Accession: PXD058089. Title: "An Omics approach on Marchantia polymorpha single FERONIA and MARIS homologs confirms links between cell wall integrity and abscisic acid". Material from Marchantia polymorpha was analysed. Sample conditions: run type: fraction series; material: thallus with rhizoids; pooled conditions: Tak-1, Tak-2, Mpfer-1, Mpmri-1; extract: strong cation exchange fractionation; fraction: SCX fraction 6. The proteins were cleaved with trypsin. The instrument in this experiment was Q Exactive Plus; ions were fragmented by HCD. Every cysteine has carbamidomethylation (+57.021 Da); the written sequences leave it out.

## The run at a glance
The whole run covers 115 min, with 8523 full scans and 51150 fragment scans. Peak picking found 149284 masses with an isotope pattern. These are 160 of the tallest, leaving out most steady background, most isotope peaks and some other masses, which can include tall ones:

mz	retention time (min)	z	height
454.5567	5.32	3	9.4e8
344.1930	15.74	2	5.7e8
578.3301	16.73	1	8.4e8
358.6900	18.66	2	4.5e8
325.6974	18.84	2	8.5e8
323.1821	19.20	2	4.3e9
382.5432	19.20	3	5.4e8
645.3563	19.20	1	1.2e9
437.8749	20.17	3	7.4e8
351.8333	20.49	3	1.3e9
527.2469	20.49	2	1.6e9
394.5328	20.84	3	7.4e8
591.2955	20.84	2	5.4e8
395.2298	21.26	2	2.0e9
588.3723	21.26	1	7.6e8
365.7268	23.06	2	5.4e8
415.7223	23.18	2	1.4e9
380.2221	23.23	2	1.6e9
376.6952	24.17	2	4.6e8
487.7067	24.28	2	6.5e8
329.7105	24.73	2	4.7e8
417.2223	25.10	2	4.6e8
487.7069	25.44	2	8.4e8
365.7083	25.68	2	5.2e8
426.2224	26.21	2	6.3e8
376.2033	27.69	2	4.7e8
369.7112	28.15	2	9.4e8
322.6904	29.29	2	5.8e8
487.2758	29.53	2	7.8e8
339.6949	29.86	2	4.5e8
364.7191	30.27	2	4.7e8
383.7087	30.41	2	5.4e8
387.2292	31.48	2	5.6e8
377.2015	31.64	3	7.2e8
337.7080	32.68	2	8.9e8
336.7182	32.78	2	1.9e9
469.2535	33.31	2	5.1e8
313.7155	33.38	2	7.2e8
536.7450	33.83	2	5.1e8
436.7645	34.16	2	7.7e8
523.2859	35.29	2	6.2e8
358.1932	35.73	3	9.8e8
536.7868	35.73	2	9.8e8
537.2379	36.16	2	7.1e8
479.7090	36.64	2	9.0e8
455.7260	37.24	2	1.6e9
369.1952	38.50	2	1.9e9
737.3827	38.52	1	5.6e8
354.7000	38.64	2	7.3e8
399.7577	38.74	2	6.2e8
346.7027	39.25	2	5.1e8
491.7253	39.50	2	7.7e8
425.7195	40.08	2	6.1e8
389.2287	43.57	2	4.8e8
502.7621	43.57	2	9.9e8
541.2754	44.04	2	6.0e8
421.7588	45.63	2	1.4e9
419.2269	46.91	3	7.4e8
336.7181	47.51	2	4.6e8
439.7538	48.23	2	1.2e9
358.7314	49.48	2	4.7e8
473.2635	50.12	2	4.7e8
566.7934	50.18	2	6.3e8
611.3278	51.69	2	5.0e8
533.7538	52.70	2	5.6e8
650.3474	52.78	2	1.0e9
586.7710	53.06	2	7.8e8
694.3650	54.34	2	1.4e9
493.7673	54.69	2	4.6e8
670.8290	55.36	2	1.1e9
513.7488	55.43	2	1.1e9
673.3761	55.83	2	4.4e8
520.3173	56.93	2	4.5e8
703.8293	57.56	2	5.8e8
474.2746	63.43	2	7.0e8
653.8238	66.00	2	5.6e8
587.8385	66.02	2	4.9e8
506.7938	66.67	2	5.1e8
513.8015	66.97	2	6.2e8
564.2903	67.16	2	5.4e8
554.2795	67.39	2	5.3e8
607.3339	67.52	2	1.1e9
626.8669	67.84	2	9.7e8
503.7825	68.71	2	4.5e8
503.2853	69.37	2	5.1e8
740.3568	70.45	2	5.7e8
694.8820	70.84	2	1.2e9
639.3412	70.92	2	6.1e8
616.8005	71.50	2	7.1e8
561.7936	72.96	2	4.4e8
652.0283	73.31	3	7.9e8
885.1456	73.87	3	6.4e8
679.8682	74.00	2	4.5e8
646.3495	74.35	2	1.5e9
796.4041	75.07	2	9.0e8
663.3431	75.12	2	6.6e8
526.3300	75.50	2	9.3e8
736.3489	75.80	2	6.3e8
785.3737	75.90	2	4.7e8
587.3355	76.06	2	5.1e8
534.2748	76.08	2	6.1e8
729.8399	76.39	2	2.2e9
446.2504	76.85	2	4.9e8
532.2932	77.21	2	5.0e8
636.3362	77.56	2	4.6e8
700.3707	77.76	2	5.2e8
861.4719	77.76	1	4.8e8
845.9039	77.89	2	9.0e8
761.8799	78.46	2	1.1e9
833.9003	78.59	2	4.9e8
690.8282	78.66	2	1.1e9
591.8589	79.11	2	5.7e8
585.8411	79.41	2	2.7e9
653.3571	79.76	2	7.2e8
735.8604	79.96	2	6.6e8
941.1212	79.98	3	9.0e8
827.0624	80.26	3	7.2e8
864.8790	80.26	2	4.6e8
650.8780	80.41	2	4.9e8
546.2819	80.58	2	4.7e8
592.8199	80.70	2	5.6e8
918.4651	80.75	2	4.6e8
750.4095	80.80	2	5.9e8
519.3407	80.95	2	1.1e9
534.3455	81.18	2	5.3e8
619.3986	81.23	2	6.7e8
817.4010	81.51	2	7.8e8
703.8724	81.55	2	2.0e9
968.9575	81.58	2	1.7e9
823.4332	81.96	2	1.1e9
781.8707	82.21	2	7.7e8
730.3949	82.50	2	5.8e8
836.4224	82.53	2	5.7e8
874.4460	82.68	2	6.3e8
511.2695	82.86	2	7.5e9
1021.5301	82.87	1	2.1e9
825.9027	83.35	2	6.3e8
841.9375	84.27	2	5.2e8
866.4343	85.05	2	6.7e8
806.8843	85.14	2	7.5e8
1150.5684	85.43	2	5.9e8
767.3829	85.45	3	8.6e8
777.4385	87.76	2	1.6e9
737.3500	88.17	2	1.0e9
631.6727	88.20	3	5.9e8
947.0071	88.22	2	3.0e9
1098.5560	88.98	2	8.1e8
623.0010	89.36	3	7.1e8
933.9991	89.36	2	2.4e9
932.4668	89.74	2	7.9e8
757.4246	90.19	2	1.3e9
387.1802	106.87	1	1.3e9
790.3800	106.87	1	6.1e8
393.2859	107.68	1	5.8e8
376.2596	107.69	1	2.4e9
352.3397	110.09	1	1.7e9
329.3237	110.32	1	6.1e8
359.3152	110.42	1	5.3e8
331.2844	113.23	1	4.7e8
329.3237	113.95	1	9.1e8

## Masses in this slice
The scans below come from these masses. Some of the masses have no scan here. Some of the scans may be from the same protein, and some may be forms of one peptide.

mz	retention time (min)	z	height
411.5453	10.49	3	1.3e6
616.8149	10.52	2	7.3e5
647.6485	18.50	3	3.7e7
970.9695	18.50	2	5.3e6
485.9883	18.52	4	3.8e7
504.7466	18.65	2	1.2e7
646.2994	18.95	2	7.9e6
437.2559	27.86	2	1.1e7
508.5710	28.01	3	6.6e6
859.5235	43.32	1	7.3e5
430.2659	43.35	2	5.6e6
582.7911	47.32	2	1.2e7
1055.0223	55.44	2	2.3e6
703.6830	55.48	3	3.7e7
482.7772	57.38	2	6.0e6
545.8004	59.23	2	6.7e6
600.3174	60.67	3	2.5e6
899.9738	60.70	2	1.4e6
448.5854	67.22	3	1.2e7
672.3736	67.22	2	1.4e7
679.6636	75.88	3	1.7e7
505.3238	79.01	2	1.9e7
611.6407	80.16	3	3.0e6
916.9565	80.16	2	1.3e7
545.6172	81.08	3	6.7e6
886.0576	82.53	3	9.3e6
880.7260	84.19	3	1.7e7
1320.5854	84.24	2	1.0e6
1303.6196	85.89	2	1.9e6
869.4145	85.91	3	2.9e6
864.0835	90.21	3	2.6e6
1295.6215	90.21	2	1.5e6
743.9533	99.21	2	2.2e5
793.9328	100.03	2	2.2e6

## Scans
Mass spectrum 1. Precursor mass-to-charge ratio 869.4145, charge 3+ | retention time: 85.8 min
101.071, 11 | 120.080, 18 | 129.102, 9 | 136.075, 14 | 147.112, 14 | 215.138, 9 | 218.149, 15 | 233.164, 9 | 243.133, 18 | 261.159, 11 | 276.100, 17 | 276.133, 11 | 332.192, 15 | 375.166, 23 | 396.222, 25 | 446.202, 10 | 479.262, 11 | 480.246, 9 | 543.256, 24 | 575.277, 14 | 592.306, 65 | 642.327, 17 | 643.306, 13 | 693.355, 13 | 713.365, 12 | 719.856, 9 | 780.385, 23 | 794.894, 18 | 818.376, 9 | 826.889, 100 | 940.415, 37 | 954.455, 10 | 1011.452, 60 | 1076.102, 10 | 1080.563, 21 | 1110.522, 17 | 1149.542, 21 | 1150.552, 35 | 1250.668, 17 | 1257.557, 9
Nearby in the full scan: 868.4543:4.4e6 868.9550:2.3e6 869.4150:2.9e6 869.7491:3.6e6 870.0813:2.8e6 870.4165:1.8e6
Proposed sequence: LESYFQSVPGLQM(ox)VACSTPYNAK (0.99)
Fragment annotation: 147.112 [y1], 218.149 [y2], 332.192 [y3], 592.306 [y5], 693.355 [y6], 780.385 [y7], 940.415 [y8], 1011.452 [y9], 1110.522 [y10], 1257.557 [y11], 826.889 [y15++], 243.133 [b2], 954.455 [b8], 129.102 [y1-H2O], 575.277 [y5-NH3], 794.894 [y15-CH4SO++], 818.376 [y15-NH3++], 215.138 [a2], 276.133 [int. FQ], 396.222 [int. PGLQ], 446.202 [int. GLQM(ox)], 543.256 [int. PGLQM(ox)], 642.327 [int. PGLQM(ox)V], 101.071 [imm. Q], 120.080 [imm. F], 136.075 [imm. Y]
Apparently also in the isolation window: SGMVLGLGTGSTAAFAVAK, charge 2, m/z 869.47; its peaks: 276.100 [b3], 375.166 [b4], 1080.563 [y12], 1250.668 [y14]

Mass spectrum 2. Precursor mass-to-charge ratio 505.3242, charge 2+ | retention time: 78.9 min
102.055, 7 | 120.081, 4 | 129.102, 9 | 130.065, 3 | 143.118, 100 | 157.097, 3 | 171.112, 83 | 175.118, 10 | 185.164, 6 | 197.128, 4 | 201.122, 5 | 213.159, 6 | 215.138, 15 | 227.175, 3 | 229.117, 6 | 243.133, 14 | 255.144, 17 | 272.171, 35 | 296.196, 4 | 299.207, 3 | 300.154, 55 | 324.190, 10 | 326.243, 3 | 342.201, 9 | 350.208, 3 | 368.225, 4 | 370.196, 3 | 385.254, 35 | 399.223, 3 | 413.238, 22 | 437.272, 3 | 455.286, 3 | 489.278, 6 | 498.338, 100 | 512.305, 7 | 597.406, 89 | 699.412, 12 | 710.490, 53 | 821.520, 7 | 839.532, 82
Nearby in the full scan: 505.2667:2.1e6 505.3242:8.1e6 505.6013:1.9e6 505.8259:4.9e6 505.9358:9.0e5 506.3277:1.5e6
Proposed sequence: AVELVIIPR (0.99)
Fragment annotation: 175.118 [y1], 272.171 [y2], 385.254 [y3], 498.338 [y4], 597.406 [y5], 299.207 [y5++], 710.490 [y6], 839.532 [y7], 171.112 [b2], 300.154 [b3], 413.238 [b4], 512.305 [b5], 255.144 [y2-NH3], 368.225 [y3-NH3], 821.520 [y7-H2O], 143.118 [a2], 185.164 [int. LV-CO], 201.122 [int. VE-CO], 213.159 [int. LV], 215.138 [int. EL-CO], 227.175 [int. II], 229.117 [int. VE], 243.133 [int. EL], 324.190 [int. VEL-H2O], 326.243 [int. LVI], 342.201 [int. VEL], 455.286 [int. ELVI], 102.055 [imm. E]

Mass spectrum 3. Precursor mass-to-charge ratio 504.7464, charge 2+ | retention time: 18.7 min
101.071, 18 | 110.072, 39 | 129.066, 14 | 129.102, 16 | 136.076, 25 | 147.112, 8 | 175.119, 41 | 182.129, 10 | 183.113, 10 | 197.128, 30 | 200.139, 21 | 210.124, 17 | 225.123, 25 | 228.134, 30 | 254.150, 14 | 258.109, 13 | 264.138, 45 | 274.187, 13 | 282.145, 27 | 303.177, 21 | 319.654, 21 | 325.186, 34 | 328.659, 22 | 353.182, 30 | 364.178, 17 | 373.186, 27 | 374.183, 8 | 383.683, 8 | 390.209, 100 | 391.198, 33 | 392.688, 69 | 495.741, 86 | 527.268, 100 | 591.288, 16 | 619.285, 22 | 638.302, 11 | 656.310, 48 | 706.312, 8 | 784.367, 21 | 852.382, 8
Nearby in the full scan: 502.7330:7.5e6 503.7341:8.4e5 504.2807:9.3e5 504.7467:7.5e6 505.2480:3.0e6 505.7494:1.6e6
Proposed sequence: (pyro)-QLGAEHSQR (0.99)
Fragment annotation: 175.119 [y1], 303.177 [y2], 390.209 [y3], 527.268 [y4], 264.138 [y4++], 656.310 [y5], 328.659 [y5++], 364.178 [y6++], 784.367 [y7], 392.688 [y7++], 225.123 [b2], 282.145 [b3], 353.182 [b4], 619.285 [b6], 706.312 [b7], 373.186 [y3-NH3], 638.302 [y5-H2O], 319.654 [y5-H2O++], 383.683 [y7-H2O++], 197.128 [a2], 254.150 [a3], 325.186 [a4], 591.288 [a6], 495.741 [prec-H2O++], 129.066 [int. GA], 258.109 [int. GAE], 101.071 [imm. Q], 110.072 [imm. H]

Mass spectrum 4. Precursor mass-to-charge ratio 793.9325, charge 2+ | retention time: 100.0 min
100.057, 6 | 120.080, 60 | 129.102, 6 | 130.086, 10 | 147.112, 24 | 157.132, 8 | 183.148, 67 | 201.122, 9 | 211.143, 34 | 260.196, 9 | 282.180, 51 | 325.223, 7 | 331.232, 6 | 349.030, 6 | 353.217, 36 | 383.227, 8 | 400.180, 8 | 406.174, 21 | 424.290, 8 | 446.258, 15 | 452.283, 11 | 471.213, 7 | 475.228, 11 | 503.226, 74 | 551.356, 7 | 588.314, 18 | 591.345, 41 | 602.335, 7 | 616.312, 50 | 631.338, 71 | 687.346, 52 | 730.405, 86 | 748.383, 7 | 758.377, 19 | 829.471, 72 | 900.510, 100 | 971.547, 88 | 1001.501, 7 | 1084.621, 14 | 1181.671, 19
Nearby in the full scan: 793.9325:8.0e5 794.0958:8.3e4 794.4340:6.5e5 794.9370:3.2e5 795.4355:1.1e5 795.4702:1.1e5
Proposed sequence: (pyro)-QFFPLAAVVGQDAIK (0.99)
Fragment annotation: 147.112 [y1], 260.196 [y2], 331.232 [y3], 446.258 [y4], 631.338 [y6], 730.405 [y7], 829.471 [y8], 900.510 [y9], 971.547 [y10], 1084.621 [y11], 1181.671 [y12], 591.345 [y12++], 406.174 [b3], 503.226 [b4], 616.312 [b5], 687.346 [b6], 758.377 [b7], 129.102 [y1-H2O], 130.086 [y1-NH3], 475.228 [a4], 588.314 [a5], 183.148 [int. PL-CO], 211.143 [int. PL], 282.180 [int. PLA], 353.217 [int. PLAA], 400.180 [int. VGQD], 452.283 [int. PLAAV], 551.356 [int. PLAAVV], 120.080 [imm. F]

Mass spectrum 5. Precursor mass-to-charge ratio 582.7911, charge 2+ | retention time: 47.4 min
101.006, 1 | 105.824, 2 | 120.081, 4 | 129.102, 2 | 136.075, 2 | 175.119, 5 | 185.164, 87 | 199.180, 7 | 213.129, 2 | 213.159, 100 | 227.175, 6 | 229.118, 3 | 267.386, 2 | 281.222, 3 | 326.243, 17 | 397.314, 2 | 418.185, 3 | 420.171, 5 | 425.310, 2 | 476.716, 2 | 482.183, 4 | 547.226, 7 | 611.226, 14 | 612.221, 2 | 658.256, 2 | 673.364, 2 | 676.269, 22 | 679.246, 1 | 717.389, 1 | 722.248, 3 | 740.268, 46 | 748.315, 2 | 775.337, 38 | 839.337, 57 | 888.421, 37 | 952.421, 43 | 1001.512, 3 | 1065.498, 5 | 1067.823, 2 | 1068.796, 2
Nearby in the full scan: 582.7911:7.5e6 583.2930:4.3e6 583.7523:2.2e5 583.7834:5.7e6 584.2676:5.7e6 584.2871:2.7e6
Proposed sequence: VLIVEECM(ox)R (0.99)
Fragment annotation: 175.119 [y1], 482.183 [y3], 611.226 [y4], 740.268 [y5], 839.337 [y6], 420.171 [y6++], 952.421 [y7], 476.716 [y7++], 1065.498 [y8], 213.159 [b2], 326.243 [b3], 425.310 [b4], 418.185 [y3-CH4SO], 547.226 [y4-CH4SO], 676.269 [y5-CH4SO], 775.337 [y6-CH4SO], 888.421 [y7-CH4SO], 1001.512 [y8-CH4SO], 185.164 [a2], 397.314 [a4], 199.180 [int. LI-CO], 227.175 [int. LI], 229.118 [int. VE]

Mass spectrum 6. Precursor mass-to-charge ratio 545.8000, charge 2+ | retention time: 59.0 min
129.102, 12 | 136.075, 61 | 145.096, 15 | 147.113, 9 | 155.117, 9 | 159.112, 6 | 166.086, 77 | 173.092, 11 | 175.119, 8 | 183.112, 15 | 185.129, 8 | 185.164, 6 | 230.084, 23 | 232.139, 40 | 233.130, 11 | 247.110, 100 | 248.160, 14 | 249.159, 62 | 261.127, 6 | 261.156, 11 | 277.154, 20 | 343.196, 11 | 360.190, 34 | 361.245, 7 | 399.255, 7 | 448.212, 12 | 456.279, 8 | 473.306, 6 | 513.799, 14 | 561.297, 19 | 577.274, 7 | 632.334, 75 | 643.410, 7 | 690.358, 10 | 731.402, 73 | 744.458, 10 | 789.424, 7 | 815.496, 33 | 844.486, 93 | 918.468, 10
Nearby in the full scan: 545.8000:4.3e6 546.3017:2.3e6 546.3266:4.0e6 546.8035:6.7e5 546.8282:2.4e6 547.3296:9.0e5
Proposed sequence: VM(ox)IVAITDGR (0.99)
Fragment annotation: 175.119 [y1], 232.139 [y2], 448.212 [y4], 561.297 [y5], 632.334 [y6], 731.402 [y7], 844.486 [y8], 247.110 [b2], 360.190 [b3], 183.112 [b2-CH4SO], 513.799 [prec-CH4SO++], 185.129 [int. AI], 233.130 [int. M(ox)I-CO], 261.127 [int. M(ox)I]
Apparently also in the isolation window: YLATAVIVNK, charge 2, m/z 546.33; its peaks: 147.113 [y1], 261.156 [y2], 277.154 [b2], 473.306 [y4], 643.410 [y6], 744.458 [y7], 815.496 [y8]

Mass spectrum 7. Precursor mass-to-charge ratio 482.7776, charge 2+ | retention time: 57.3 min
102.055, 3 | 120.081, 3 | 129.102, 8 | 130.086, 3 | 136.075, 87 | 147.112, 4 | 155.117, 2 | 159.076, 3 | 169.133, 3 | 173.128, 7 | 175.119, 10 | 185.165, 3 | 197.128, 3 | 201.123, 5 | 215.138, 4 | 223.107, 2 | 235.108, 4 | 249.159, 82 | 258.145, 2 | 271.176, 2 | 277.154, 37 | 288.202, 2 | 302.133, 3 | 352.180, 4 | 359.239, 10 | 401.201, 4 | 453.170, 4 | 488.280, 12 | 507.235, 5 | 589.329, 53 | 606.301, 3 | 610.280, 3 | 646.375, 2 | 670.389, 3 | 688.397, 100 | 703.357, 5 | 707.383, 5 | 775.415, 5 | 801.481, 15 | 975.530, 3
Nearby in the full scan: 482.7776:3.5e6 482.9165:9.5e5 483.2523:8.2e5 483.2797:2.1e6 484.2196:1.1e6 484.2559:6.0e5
Proposed sequence: YLVTEAIR (0.99)
Fragment annotation: 175.119 [y1], 288.202 [y2], 359.239 [y3], 488.280 [y4], 589.329 [y5], 688.397 [y6], 801.481 [y7], 277.154 [b2], 271.176 [y2-NH3], 670.389 [y6-H2O], 249.159 [a2], 173.128 [int. VT-CO], 201.123 [int. VT], 302.133 [int. TEA], 401.201 [int. VTEA], 102.055 [imm. E], 136.075 [imm. Y]

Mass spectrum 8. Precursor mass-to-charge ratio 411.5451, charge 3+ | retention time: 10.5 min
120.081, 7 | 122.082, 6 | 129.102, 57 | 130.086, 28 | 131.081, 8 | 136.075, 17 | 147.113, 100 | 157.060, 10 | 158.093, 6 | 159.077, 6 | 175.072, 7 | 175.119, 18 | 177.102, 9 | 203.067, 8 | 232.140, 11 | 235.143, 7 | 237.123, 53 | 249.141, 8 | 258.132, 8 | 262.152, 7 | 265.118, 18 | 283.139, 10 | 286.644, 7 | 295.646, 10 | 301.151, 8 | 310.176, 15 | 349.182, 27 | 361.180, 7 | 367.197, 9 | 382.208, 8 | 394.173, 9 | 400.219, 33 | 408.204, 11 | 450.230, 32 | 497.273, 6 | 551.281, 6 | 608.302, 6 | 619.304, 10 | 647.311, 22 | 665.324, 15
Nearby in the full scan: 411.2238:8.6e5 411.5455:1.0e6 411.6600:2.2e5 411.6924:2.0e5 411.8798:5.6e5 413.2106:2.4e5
Proposed sequence: DGKVPAGGTTSSR (0.99)
Fragment annotation: 175.119 [y1], 262.152 [y2], 349.182 [y3], 450.230 [y4], 551.281 [y5], 608.302 [y6], 665.324 [y7], 301.151 [b3], 400.219 [b4], 497.273 [b5], 249.141 [b5++], 158.093 [y1-NH3], 295.646 [y6-H2O++], 647.311 [y7-H2O], 408.204 [y9-H2O++], 283.139 [b3-H2O], 382.208 [b4-H2O]

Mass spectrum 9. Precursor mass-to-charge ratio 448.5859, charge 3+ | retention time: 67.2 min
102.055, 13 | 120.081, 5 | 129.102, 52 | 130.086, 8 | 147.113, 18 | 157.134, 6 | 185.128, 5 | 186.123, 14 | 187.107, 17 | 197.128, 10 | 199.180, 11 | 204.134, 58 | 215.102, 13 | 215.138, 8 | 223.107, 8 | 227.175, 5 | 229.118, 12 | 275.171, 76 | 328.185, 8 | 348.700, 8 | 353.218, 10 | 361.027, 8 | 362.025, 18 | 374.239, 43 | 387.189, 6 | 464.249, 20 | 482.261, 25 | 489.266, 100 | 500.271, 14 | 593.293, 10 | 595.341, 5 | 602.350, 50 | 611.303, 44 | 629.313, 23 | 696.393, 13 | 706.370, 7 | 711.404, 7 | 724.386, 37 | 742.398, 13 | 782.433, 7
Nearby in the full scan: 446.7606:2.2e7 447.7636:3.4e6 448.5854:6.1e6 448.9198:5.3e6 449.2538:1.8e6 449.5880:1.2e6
Proposed sequence: ELKEEILDVAGK (0.99)
Fragment annotation: 147.113 [y1], 204.134 [y2], 275.171 [y3], 374.239 [y4], 489.266 [y5], 602.350 [y6], 500.271 [b4], 629.313 [b5], 742.398 [b6], 129.102 [y1-H2O], 130.086 [y1-NH3], 186.123 [y2-H2O], 187.107 [y2-NH3], 353.218 [b3-H2O], 482.261 [b4-H2O], 611.303 [b5-H2O], 724.386 [b6-H2O], 102.055 [a1], 215.138 [a2], 199.180 [int. IL-CO], 215.102 [int. DV], 227.175 [int. IL], 229.118 [int. LD], 328.185 [int. LDV], 387.189 [int. KEE]

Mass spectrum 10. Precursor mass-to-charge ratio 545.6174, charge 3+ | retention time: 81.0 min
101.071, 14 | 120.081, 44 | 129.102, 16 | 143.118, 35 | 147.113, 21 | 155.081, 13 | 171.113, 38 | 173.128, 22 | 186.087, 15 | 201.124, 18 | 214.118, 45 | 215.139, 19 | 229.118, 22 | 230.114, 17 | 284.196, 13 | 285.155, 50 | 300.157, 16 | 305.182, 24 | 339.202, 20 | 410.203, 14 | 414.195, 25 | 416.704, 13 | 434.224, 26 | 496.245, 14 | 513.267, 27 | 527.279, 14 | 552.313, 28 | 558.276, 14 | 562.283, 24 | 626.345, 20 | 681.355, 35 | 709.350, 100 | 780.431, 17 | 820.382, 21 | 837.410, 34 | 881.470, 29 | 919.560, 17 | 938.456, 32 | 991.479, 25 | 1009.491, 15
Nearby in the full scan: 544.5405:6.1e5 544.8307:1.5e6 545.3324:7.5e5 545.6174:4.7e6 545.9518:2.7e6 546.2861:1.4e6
Proposed sequence: VNAVEIATQFQESAK (0.99)
Fragment annotation: 147.113 [y1], 305.182 [y3], 434.224 [y4], 562.283 [y5], 709.350 [y6], 837.410 [y7], 938.456 [y8], 1009.491 [y9], 214.118 [b2], 285.155 [b3], 513.267 [b5], 626.345 [b6], 129.102 [y1-H2O], 201.124 [y2-NH3], 820.382 [y7-NH3], 410.203 [y7-H2O++], 991.479 [y9-H2O], 496.245 [b5-NH3], 780.431 [b8-H2O], 143.118 [int. AV-CO], 171.113 [int. AV], 186.087 [int. NA], 229.118 [int. VE], 230.114 [int. TQ], 300.157 [int. AVE], 414.195 [int. NAVE], 101.071 [imm. Q], 120.081 [imm. F]

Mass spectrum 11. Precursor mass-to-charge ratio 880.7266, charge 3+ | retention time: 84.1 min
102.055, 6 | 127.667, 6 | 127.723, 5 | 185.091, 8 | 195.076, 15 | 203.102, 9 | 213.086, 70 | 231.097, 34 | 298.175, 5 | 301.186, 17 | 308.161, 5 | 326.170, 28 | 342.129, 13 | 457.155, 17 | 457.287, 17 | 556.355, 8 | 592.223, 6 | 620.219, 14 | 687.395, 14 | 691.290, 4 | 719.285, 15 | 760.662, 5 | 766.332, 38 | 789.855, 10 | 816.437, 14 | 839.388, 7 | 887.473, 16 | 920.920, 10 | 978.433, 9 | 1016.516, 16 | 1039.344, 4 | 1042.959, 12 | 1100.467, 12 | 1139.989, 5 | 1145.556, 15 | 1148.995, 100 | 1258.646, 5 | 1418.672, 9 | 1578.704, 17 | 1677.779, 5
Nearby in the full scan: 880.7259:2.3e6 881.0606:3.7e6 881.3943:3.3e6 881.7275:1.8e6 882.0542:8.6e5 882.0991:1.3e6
Proposed sequence: ETIPDEDYVCCLEEAEMVRPGK (0.99)
Fragment annotation: 301.186 [y3], 457.287 [y4], 556.355 [y5], 687.395 [y6], 816.437 [y7], 887.473 [y8], 1016.516 [y9], 1145.556 [y10], 1258.646 [y11], 1418.672 [y12], 1578.704 [y13], 789.855 [y13++], 1677.779 [y14], 839.388 [y14++], 920.920 [y15++], 978.433 [y16++], 1042.959 [y17++], 1100.467 [y18++], 1148.995 [y19++], 766.332 [y19+++], 231.097 [b2], 1139.989 [y19-H2O++], 213.086 [b2-H2O], 326.170 [b3-H2O], 102.055 [a1], 203.102 [a2], 342.129 [int. PDE], 457.155 [int. PDED], 620.219 [int. PDEDY], 719.285 [int. PDEDYV]

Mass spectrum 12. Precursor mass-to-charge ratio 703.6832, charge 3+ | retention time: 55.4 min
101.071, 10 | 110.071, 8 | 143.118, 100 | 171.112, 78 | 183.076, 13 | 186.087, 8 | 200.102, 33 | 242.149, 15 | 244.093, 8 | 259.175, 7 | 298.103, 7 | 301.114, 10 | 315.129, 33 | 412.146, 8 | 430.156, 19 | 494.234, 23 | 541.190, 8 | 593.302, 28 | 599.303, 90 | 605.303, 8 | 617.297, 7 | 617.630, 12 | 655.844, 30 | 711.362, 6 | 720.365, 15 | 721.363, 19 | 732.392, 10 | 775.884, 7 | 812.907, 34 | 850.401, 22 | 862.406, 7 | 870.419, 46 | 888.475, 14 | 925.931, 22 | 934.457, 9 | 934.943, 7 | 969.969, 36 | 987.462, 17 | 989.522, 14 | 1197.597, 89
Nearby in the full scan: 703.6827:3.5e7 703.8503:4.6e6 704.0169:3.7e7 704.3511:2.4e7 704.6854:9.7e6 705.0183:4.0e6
Proposed sequence: AVAQDGQEIPLHEQPTYGR (0.99)
Fragment annotation: 593.302 [y5], 721.363 [y6], 850.401 [y7], 987.462 [y8], 494.234 [y8++], 1197.597 [y10], 599.303 [y10++], 655.844 [y11++], 720.365 [y12++], 812.907 [y14++], 870.419 [y15++], 969.969 [y17++], 171.112 [b2], 242.149 [b3], 711.362 [y12-H2O++], 775.884 [y13-NH3++], 925.931 [y16-NH3++], 143.118 [a2], 186.087 [int. GQ], 200.102 [int. AQ], 244.093 [int. QD], 301.114 [int. QDG], 315.129 [int. AQD], 430.156 [int. DGQE], 605.303 [int. PLHEQ], 101.071 [imm. Q], 110.071 [imm. H]

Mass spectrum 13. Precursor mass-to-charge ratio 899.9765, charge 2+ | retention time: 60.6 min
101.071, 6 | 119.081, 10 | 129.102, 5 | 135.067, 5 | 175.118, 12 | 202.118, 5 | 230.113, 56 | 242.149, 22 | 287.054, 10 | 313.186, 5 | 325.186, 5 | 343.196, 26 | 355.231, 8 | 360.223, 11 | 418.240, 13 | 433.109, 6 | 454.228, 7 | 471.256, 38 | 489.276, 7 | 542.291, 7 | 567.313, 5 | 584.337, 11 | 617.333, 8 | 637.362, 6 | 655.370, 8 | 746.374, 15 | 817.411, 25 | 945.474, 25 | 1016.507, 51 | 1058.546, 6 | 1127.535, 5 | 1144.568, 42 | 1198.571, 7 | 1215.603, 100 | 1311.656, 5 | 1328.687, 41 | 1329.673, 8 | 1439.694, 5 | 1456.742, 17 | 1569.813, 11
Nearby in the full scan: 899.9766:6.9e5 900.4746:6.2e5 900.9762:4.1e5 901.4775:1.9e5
Proposed sequence: TQLQIAQAQAEQAGSVR (0.99)
Fragment annotation: 175.118 [y1], 418.240 [y4], 489.276 [y5], 617.333 [y6], 746.374 [y7], 817.411 [y8], 945.474 [y9], 1016.507 [y10], 1144.568 [y11], 1215.603 [y12], 1328.687 [y13], 1456.742 [y14], 230.113 [b2], 343.196 [b3], 471.256 [b4], 584.337 [b5], 655.370 [b6], 1127.535 [y11-NH3], 1198.571 [y12-NH3], 1311.656 [y13-NH3], 325.186 [b3-H2O], 454.228 [b4-NH3], 567.313 [b5-NH3], 637.362 [b6-H2O], 202.118 [a2], 242.149 [int. QL], 313.186 [int. QIA], 355.231 [int. LQI], 101.071 [imm. Q]

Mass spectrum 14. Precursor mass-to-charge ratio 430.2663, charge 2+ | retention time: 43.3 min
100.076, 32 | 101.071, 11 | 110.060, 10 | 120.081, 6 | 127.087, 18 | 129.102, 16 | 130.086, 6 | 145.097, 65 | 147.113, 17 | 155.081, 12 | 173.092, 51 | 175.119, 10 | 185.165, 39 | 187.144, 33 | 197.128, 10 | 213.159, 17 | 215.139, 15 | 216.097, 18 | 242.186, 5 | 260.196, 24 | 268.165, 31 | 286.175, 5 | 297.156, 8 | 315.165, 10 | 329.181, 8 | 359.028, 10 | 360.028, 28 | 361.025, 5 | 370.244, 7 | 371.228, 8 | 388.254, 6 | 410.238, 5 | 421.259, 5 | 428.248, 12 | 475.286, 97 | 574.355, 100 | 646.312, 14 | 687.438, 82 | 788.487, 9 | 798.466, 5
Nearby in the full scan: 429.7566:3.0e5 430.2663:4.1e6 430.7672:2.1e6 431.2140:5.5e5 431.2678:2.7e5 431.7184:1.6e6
Proposed sequence: ATLVSQLK (0.99)
Fragment annotation: 147.113 [y1], 260.196 [y2], 388.254 [y3], 475.286 [y4], 574.355 [y5], 687.438 [y6], 788.487 [y7], 173.092 [b2], 286.175 [b3], 129.102 [y1-H2O], 130.086 [y1-NH3], 242.186 [y2-H2O], 370.244 [y3-H2O], 371.228 [y3-NH3], 155.081 [b2-H2O], 268.165 [b3-H2O], 145.097 [a2], 421.259 [prec-H2O++], 185.165 [int. LV-CO], 187.144 [int. TL-CO], 197.128 [int. TL-H2O], 213.159 [int. LV], 215.139 [int. TL], 216.097 [int. SQ], 297.156 [int. VSQ-H2O], 315.165 [int. VSQ], 329.181 [int. SQL], 428.248 [int. LVSQ], 101.071 [imm. Q]

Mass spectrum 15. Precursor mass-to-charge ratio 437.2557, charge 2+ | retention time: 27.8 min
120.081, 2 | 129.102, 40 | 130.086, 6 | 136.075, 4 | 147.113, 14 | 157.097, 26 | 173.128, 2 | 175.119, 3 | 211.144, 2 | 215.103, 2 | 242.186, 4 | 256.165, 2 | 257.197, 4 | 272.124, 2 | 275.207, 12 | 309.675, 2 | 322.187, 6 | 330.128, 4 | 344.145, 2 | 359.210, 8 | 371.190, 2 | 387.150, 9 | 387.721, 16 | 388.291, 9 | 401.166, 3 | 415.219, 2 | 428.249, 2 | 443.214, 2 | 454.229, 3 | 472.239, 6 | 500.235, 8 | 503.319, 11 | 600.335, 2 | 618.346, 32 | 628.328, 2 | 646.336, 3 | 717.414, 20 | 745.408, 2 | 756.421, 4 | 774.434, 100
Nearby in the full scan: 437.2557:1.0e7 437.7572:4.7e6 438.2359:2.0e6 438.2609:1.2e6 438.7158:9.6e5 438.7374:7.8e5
Proposed sequence: VGVDDLKK (0.99)
Fragment annotation: 147.113 [y1], 275.207 [y2], 388.291 [y3], 503.319 [y4], 618.346 [y5], 309.675 [y5++], 717.414 [y6], 359.210 [y6++], 774.434 [y7], 387.721 [y7++], 157.097 [b2], 256.165 [b3], 371.190 [b4], 130.086 [y1-NH3], 257.197 [y2-H2O], 600.335 [y5-H2O], 756.421 [y7-H2O], 129.102 [a2], 428.249 [prec-H2O++], 215.103 [int. VD], 242.186 [int. LK], 272.124 [int. GVD], 330.128 [int. VDD], 344.145 [int. DDL], 387.150 [int. GVDD], 443.214 [int. VDDL], 472.239 [int. DDLK]

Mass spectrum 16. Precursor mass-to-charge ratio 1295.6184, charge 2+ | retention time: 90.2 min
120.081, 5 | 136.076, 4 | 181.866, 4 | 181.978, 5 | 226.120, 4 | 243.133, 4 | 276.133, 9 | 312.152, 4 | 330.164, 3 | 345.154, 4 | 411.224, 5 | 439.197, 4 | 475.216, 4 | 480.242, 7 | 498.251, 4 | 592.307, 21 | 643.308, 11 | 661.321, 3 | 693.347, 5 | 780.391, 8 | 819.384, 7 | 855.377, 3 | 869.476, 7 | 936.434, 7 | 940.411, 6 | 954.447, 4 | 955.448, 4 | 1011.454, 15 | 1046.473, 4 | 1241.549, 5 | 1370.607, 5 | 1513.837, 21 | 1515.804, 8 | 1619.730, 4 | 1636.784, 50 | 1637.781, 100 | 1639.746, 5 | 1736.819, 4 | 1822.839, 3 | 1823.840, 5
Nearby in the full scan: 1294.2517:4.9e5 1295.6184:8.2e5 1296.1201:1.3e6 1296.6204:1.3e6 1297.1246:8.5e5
Against scan 1, the neutral mass is about 16.00 Da lighter. Recurring here: scan 1's b2, b8, y5, y6, y7, y8 and y9. Moved by the same mass: that scan's y11 to 1241.549.
Proposed sequence: LESYFQSVPGLQMVACSTPYNAK (0.90)
Fragment annotation: 592.307 [y5], 693.347 [y6], 780.391 [y7], 940.411 [y8], 1011.454 [y9], 1241.549 [y11], 1636.784 [y15], 243.133 [b2], 330.164 [b3], 855.377 [b7], 954.447 [b8], 1619.730 [y15-NH3], 312.152 [b3-H2O], 475.216 [b4-H2O], 936.434 [b8-H2O], 439.197 [int. YFQ], 120.081 [imm. F], 136.076 [imm. Y], 955.448 [b8 isotope]

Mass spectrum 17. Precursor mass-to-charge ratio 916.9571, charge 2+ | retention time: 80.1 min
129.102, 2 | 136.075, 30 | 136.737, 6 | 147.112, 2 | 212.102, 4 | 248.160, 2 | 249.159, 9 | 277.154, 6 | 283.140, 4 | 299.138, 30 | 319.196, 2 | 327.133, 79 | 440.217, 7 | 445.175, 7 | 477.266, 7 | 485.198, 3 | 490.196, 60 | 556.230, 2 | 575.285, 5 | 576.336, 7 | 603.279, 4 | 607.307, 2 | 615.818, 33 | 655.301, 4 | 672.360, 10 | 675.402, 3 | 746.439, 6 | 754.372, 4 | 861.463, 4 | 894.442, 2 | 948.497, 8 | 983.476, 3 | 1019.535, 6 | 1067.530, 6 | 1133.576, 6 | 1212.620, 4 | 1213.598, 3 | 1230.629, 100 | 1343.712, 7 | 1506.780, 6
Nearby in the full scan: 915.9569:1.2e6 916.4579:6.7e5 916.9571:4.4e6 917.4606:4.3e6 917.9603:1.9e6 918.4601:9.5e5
Proposed sequence: YYYLPNASDAVVSAATK (0.99)
Fragment annotation: 147.112 [y1], 248.160 [y2], 319.196 [y3], 477.266 [y5], 576.336 [y6], 675.402 [y7], 746.439 [y8], 861.463 [y9], 948.497 [y10], 1019.535 [y11], 1133.576 [y12], 1230.629 [y13], 615.818 [y13++], 1343.712 [y14], 672.360 [y14++], 1506.780 [y15], 327.133 [b2], 490.196 [b3], 603.279 [b4], 129.102 [y1-H2O], 1212.620 [y13-H2O], 1213.598 [y13-NH3], 607.307 [y13-NH3++], 299.138 [a2], 575.285 [a4], 212.102 [int. PN], 249.159 [int. YL-CO], 277.154 [int. YL], 283.140 [int. PNA], 440.217 [int. YYL], 485.198 [int. PNASD], 136.075 [imm. Y]

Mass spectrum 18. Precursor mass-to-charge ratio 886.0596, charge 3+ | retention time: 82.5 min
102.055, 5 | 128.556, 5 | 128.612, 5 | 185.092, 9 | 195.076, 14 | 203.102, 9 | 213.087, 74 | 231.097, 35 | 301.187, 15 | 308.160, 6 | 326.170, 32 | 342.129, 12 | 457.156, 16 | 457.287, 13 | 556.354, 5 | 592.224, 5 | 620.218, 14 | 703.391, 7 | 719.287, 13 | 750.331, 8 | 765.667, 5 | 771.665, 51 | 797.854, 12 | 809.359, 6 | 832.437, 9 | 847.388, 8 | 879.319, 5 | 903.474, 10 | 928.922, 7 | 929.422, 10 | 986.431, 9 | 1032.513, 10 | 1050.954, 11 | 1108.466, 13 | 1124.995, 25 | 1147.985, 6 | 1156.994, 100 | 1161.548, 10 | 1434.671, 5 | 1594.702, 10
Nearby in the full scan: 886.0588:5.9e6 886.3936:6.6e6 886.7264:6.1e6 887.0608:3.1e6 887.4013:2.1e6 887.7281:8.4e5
Compared with scan 11, this peptide measures about 16.00 Da heavier. Recurring here: that scan's b2, y3, y4 and y5. Moved by the same mass: scan 11's y6 to 703.391, y7 to 832.437, y8 to 903.474, y9 to 1032.513, y10 to 1161.548.
Proposed sequence: ETIPDEDYVCCLEEAEM(ox)VRPGK (0.99)
Fragment annotation: 301.187 [y3], 457.287 [y4], 556.354 [y5], 703.391 [y6], 832.437 [y7], 903.474 [y8], 1032.513 [y9], 1161.548 [y10], 1434.671 [y12], 1594.702 [y13], 797.854 [y13++], 847.388 [y14++], 928.922 [y15++], 986.431 [y16++], 1050.954 [y17++], 1108.466 [y18++], 1156.994 [y19++], 771.665 [y19+++], 809.359 [y20+++], 231.097 [b2], 1124.995 [y19-CH4SO++], 1147.985 [y19-H2O++], 213.087 [b2-H2O], 326.170 [b3-H2O], 102.055 [a1], 203.102 [a2], 342.129 [int. PDE], 457.156 [int. PDED], 620.218 [int. PDEDY], 719.287 [int. PDEDYV], 929.422 [y15++ isotope]

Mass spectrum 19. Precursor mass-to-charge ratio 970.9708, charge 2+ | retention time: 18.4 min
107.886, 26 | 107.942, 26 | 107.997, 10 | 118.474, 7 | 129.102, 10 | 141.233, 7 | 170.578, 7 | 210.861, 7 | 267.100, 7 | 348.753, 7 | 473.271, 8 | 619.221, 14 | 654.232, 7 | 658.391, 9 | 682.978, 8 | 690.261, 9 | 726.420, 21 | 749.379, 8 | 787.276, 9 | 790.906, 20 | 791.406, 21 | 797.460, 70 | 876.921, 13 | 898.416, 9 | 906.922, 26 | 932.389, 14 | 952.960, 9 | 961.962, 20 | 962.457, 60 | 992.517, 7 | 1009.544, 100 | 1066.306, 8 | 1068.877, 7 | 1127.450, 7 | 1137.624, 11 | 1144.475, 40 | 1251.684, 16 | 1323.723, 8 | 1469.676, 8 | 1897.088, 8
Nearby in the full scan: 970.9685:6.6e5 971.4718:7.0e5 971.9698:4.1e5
Proposed sequence: STGDEEANKPDAPRPTQK (0.99)
Fragment annotation: 473.271 [y4], 726.420 [y6], 797.460 [y7], 1009.544 [y9], 1137.624 [y10], 1251.684 [y11], 790.906 [y14++], 876.921 [y16++], 619.221 [b6], 690.261 [b7], 932.389 [b9], 1144.475 [b11], 129.102 [y1-H2O], 992.517 [y9-NH3], 787.276 [b8-NH3], 1127.450 [b11-NH3], 961.962 [prec-H2O++], 962.457 [prec-NH3++], 791.406 [y14++ isotope]

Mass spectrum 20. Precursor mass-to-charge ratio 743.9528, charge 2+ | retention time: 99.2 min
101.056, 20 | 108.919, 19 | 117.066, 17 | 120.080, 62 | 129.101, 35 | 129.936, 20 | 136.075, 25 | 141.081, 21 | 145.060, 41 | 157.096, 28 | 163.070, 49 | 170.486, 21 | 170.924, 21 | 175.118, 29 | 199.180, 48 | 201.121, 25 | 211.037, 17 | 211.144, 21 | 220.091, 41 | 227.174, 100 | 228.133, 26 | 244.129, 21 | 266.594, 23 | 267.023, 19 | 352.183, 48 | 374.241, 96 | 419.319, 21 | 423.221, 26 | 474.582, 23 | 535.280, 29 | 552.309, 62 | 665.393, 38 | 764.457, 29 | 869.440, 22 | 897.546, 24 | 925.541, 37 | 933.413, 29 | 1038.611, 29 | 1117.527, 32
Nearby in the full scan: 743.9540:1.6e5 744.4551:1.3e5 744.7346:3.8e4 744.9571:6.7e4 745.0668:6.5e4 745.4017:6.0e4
Proposed sequence: not identified

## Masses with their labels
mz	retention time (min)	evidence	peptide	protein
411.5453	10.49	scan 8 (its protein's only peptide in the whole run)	DGKVPAGGTTSSR	Chromatin target of PRMT1 protein C-terminal domain-containing protein (A0A176W7G7) (rests on one peptide)
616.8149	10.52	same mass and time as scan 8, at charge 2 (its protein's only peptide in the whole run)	DGKVPAGGTTSSR	Chromatin target of PRMT1 protein C-terminal domain-containing protein (A0A176W7G7) (rests on one peptide)
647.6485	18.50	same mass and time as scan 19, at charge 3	STGDEEANKPDAPRPTQK	Mg-protoporphyrin IX chelatase (A0A176WSA2)
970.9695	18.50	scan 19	STGDEEANKPDAPRPTQK	Mg-protoporphyrin IX chelatase (A0A176WSA2)
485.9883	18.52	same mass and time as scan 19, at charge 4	STGDEEANKPDAPRPTQK	Mg-protoporphyrin IX chelatase (A0A176WSA2)
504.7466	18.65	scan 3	(pyro)-QLGAEHSQR	pyruvate dehydrogenase (acetyl-transferring) (A0A176WAH0)
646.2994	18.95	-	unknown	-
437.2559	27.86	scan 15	VGVDDLKK	Mg-protoporphyrin IX chelatase (A0A176WSA2)
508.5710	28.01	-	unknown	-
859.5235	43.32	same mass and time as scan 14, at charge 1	ATLVSQLK	CID domain-containing protein (A0AAF6BQ93)
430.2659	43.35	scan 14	ATLVSQLK	CID domain-containing protein (A0AAF6BQ93)
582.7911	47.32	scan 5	VLIVEECM(ox)R	pyruvate dehydrogenase (acetyl-transferring) (A0A176WAH0)
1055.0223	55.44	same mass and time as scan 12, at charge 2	AVAQDGQEIPLHEQPTYGR	Mg-protoporphyrin IX chelatase (A0A176WSA2)
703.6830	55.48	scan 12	AVAQDGQEIPLHEQPTYGR	Mg-protoporphyrin IX chelatase (A0A176WSA2)
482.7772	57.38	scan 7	YLVTEAIR	Mg-protoporphyrin IX chelatase (A0A176WSA2)
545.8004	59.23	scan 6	VM(ox)IVAITDGR	Mg-protoporphyrin IX chelatase (A0A176WSA2)
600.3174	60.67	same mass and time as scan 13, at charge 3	TQLQIAQAQAEQAGSVR	CID domain-containing protein (A0AAF6BQ93)
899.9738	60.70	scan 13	TQLQIAQAQAEQAGSVR	CID domain-containing protein (A0AAF6BQ93)
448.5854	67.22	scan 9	ELKEEILDVAGK	Mg-protoporphyrin IX chelatase (A0A176WSA2)
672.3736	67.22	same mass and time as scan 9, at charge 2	ELKEEILDVAGK	Mg-protoporphyrin IX chelatase (A0A176WSA2)
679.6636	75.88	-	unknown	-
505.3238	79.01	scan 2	AVELVIIPR	Mg-protoporphyrin IX chelatase (A0A176WSA2)
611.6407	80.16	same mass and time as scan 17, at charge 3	YYYLPNASDAVVSAATK	Mg-protoporphyrin IX chelatase (A0A176WSA2)
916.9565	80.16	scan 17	YYYLPNASDAVVSAATK	Mg-protoporphyrin IX chelatase (A0A176WSA2)
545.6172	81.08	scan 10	VNAVEIATQFQESAK	Mg-protoporphyrin IX chelatase (A0A176WSA2)
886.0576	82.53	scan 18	ETIPDEDYVCCLEEAEM(ox)VRPGK	pyruvate dehydrogenase (acetyl-transferring) (A0A176WAH0)
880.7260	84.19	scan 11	ETIPDEDYVCCLEEAEMVRPGK	pyruvate dehydrogenase (acetyl-transferring) (A0A176WAH0)
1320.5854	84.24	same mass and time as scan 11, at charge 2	ETIPDEDYVCCLEEAEMVRPGK	pyruvate dehydrogenase (acetyl-transferring) (A0A176WAH0)
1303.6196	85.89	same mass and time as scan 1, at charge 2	LESYFQSVPGLQM(ox)VACSTPYNAK	pyruvate dehydrogenase (acetyl-transferring) (A0A176WAH0)
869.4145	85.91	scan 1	LESYFQSVPGLQM(ox)VACSTPYNAK	pyruvate dehydrogenase (acetyl-transferring) (A0A176WAH0)
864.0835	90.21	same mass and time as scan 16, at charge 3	LESYFQSVPGLQMVACSTPYNAK	pyruvate dehydrogenase (acetyl-transferring) (A0A176WAH0)
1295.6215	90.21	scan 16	LESYFQSVPGLQMVACSTPYNAK	pyruvate dehydrogenase (acetyl-transferring) (A0A176WAH0)
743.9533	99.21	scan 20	unknown	-
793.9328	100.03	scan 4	(pyro)-QFFPLAAVVGQDAIK	Mg-protoporphyrin IX chelatase (A0A176WSA2)

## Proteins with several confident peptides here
- Scans 1, 3, 5, 11, 16 and 18: 4 peptides of pyruvate dehydrogenase (acetyl-transferring) (AXG93_1112s1030, A0A176WAH0). These scans cover residues 214-245, 271-292 and 346-354 of its 415 residues.
- Scans 2, 4, 6, 7, 9, 10, 12, 15, 17 and 19: 10 peptides of Mg-protoporphyrin IX chelatase (AXG93_93s1460, A0A176WSA2). These scans cover residues 73-106, 307-321, 357-364, 392-408, 668-677, 685-714 and 748-764 of its 773 residues.
- Scans 13 and 14: 2 peptides of CID domain-containing protein (Mp_6g09520, A0AAF6BQ93). These scans cover residues 239-246 and 261-277 of its 531 residues.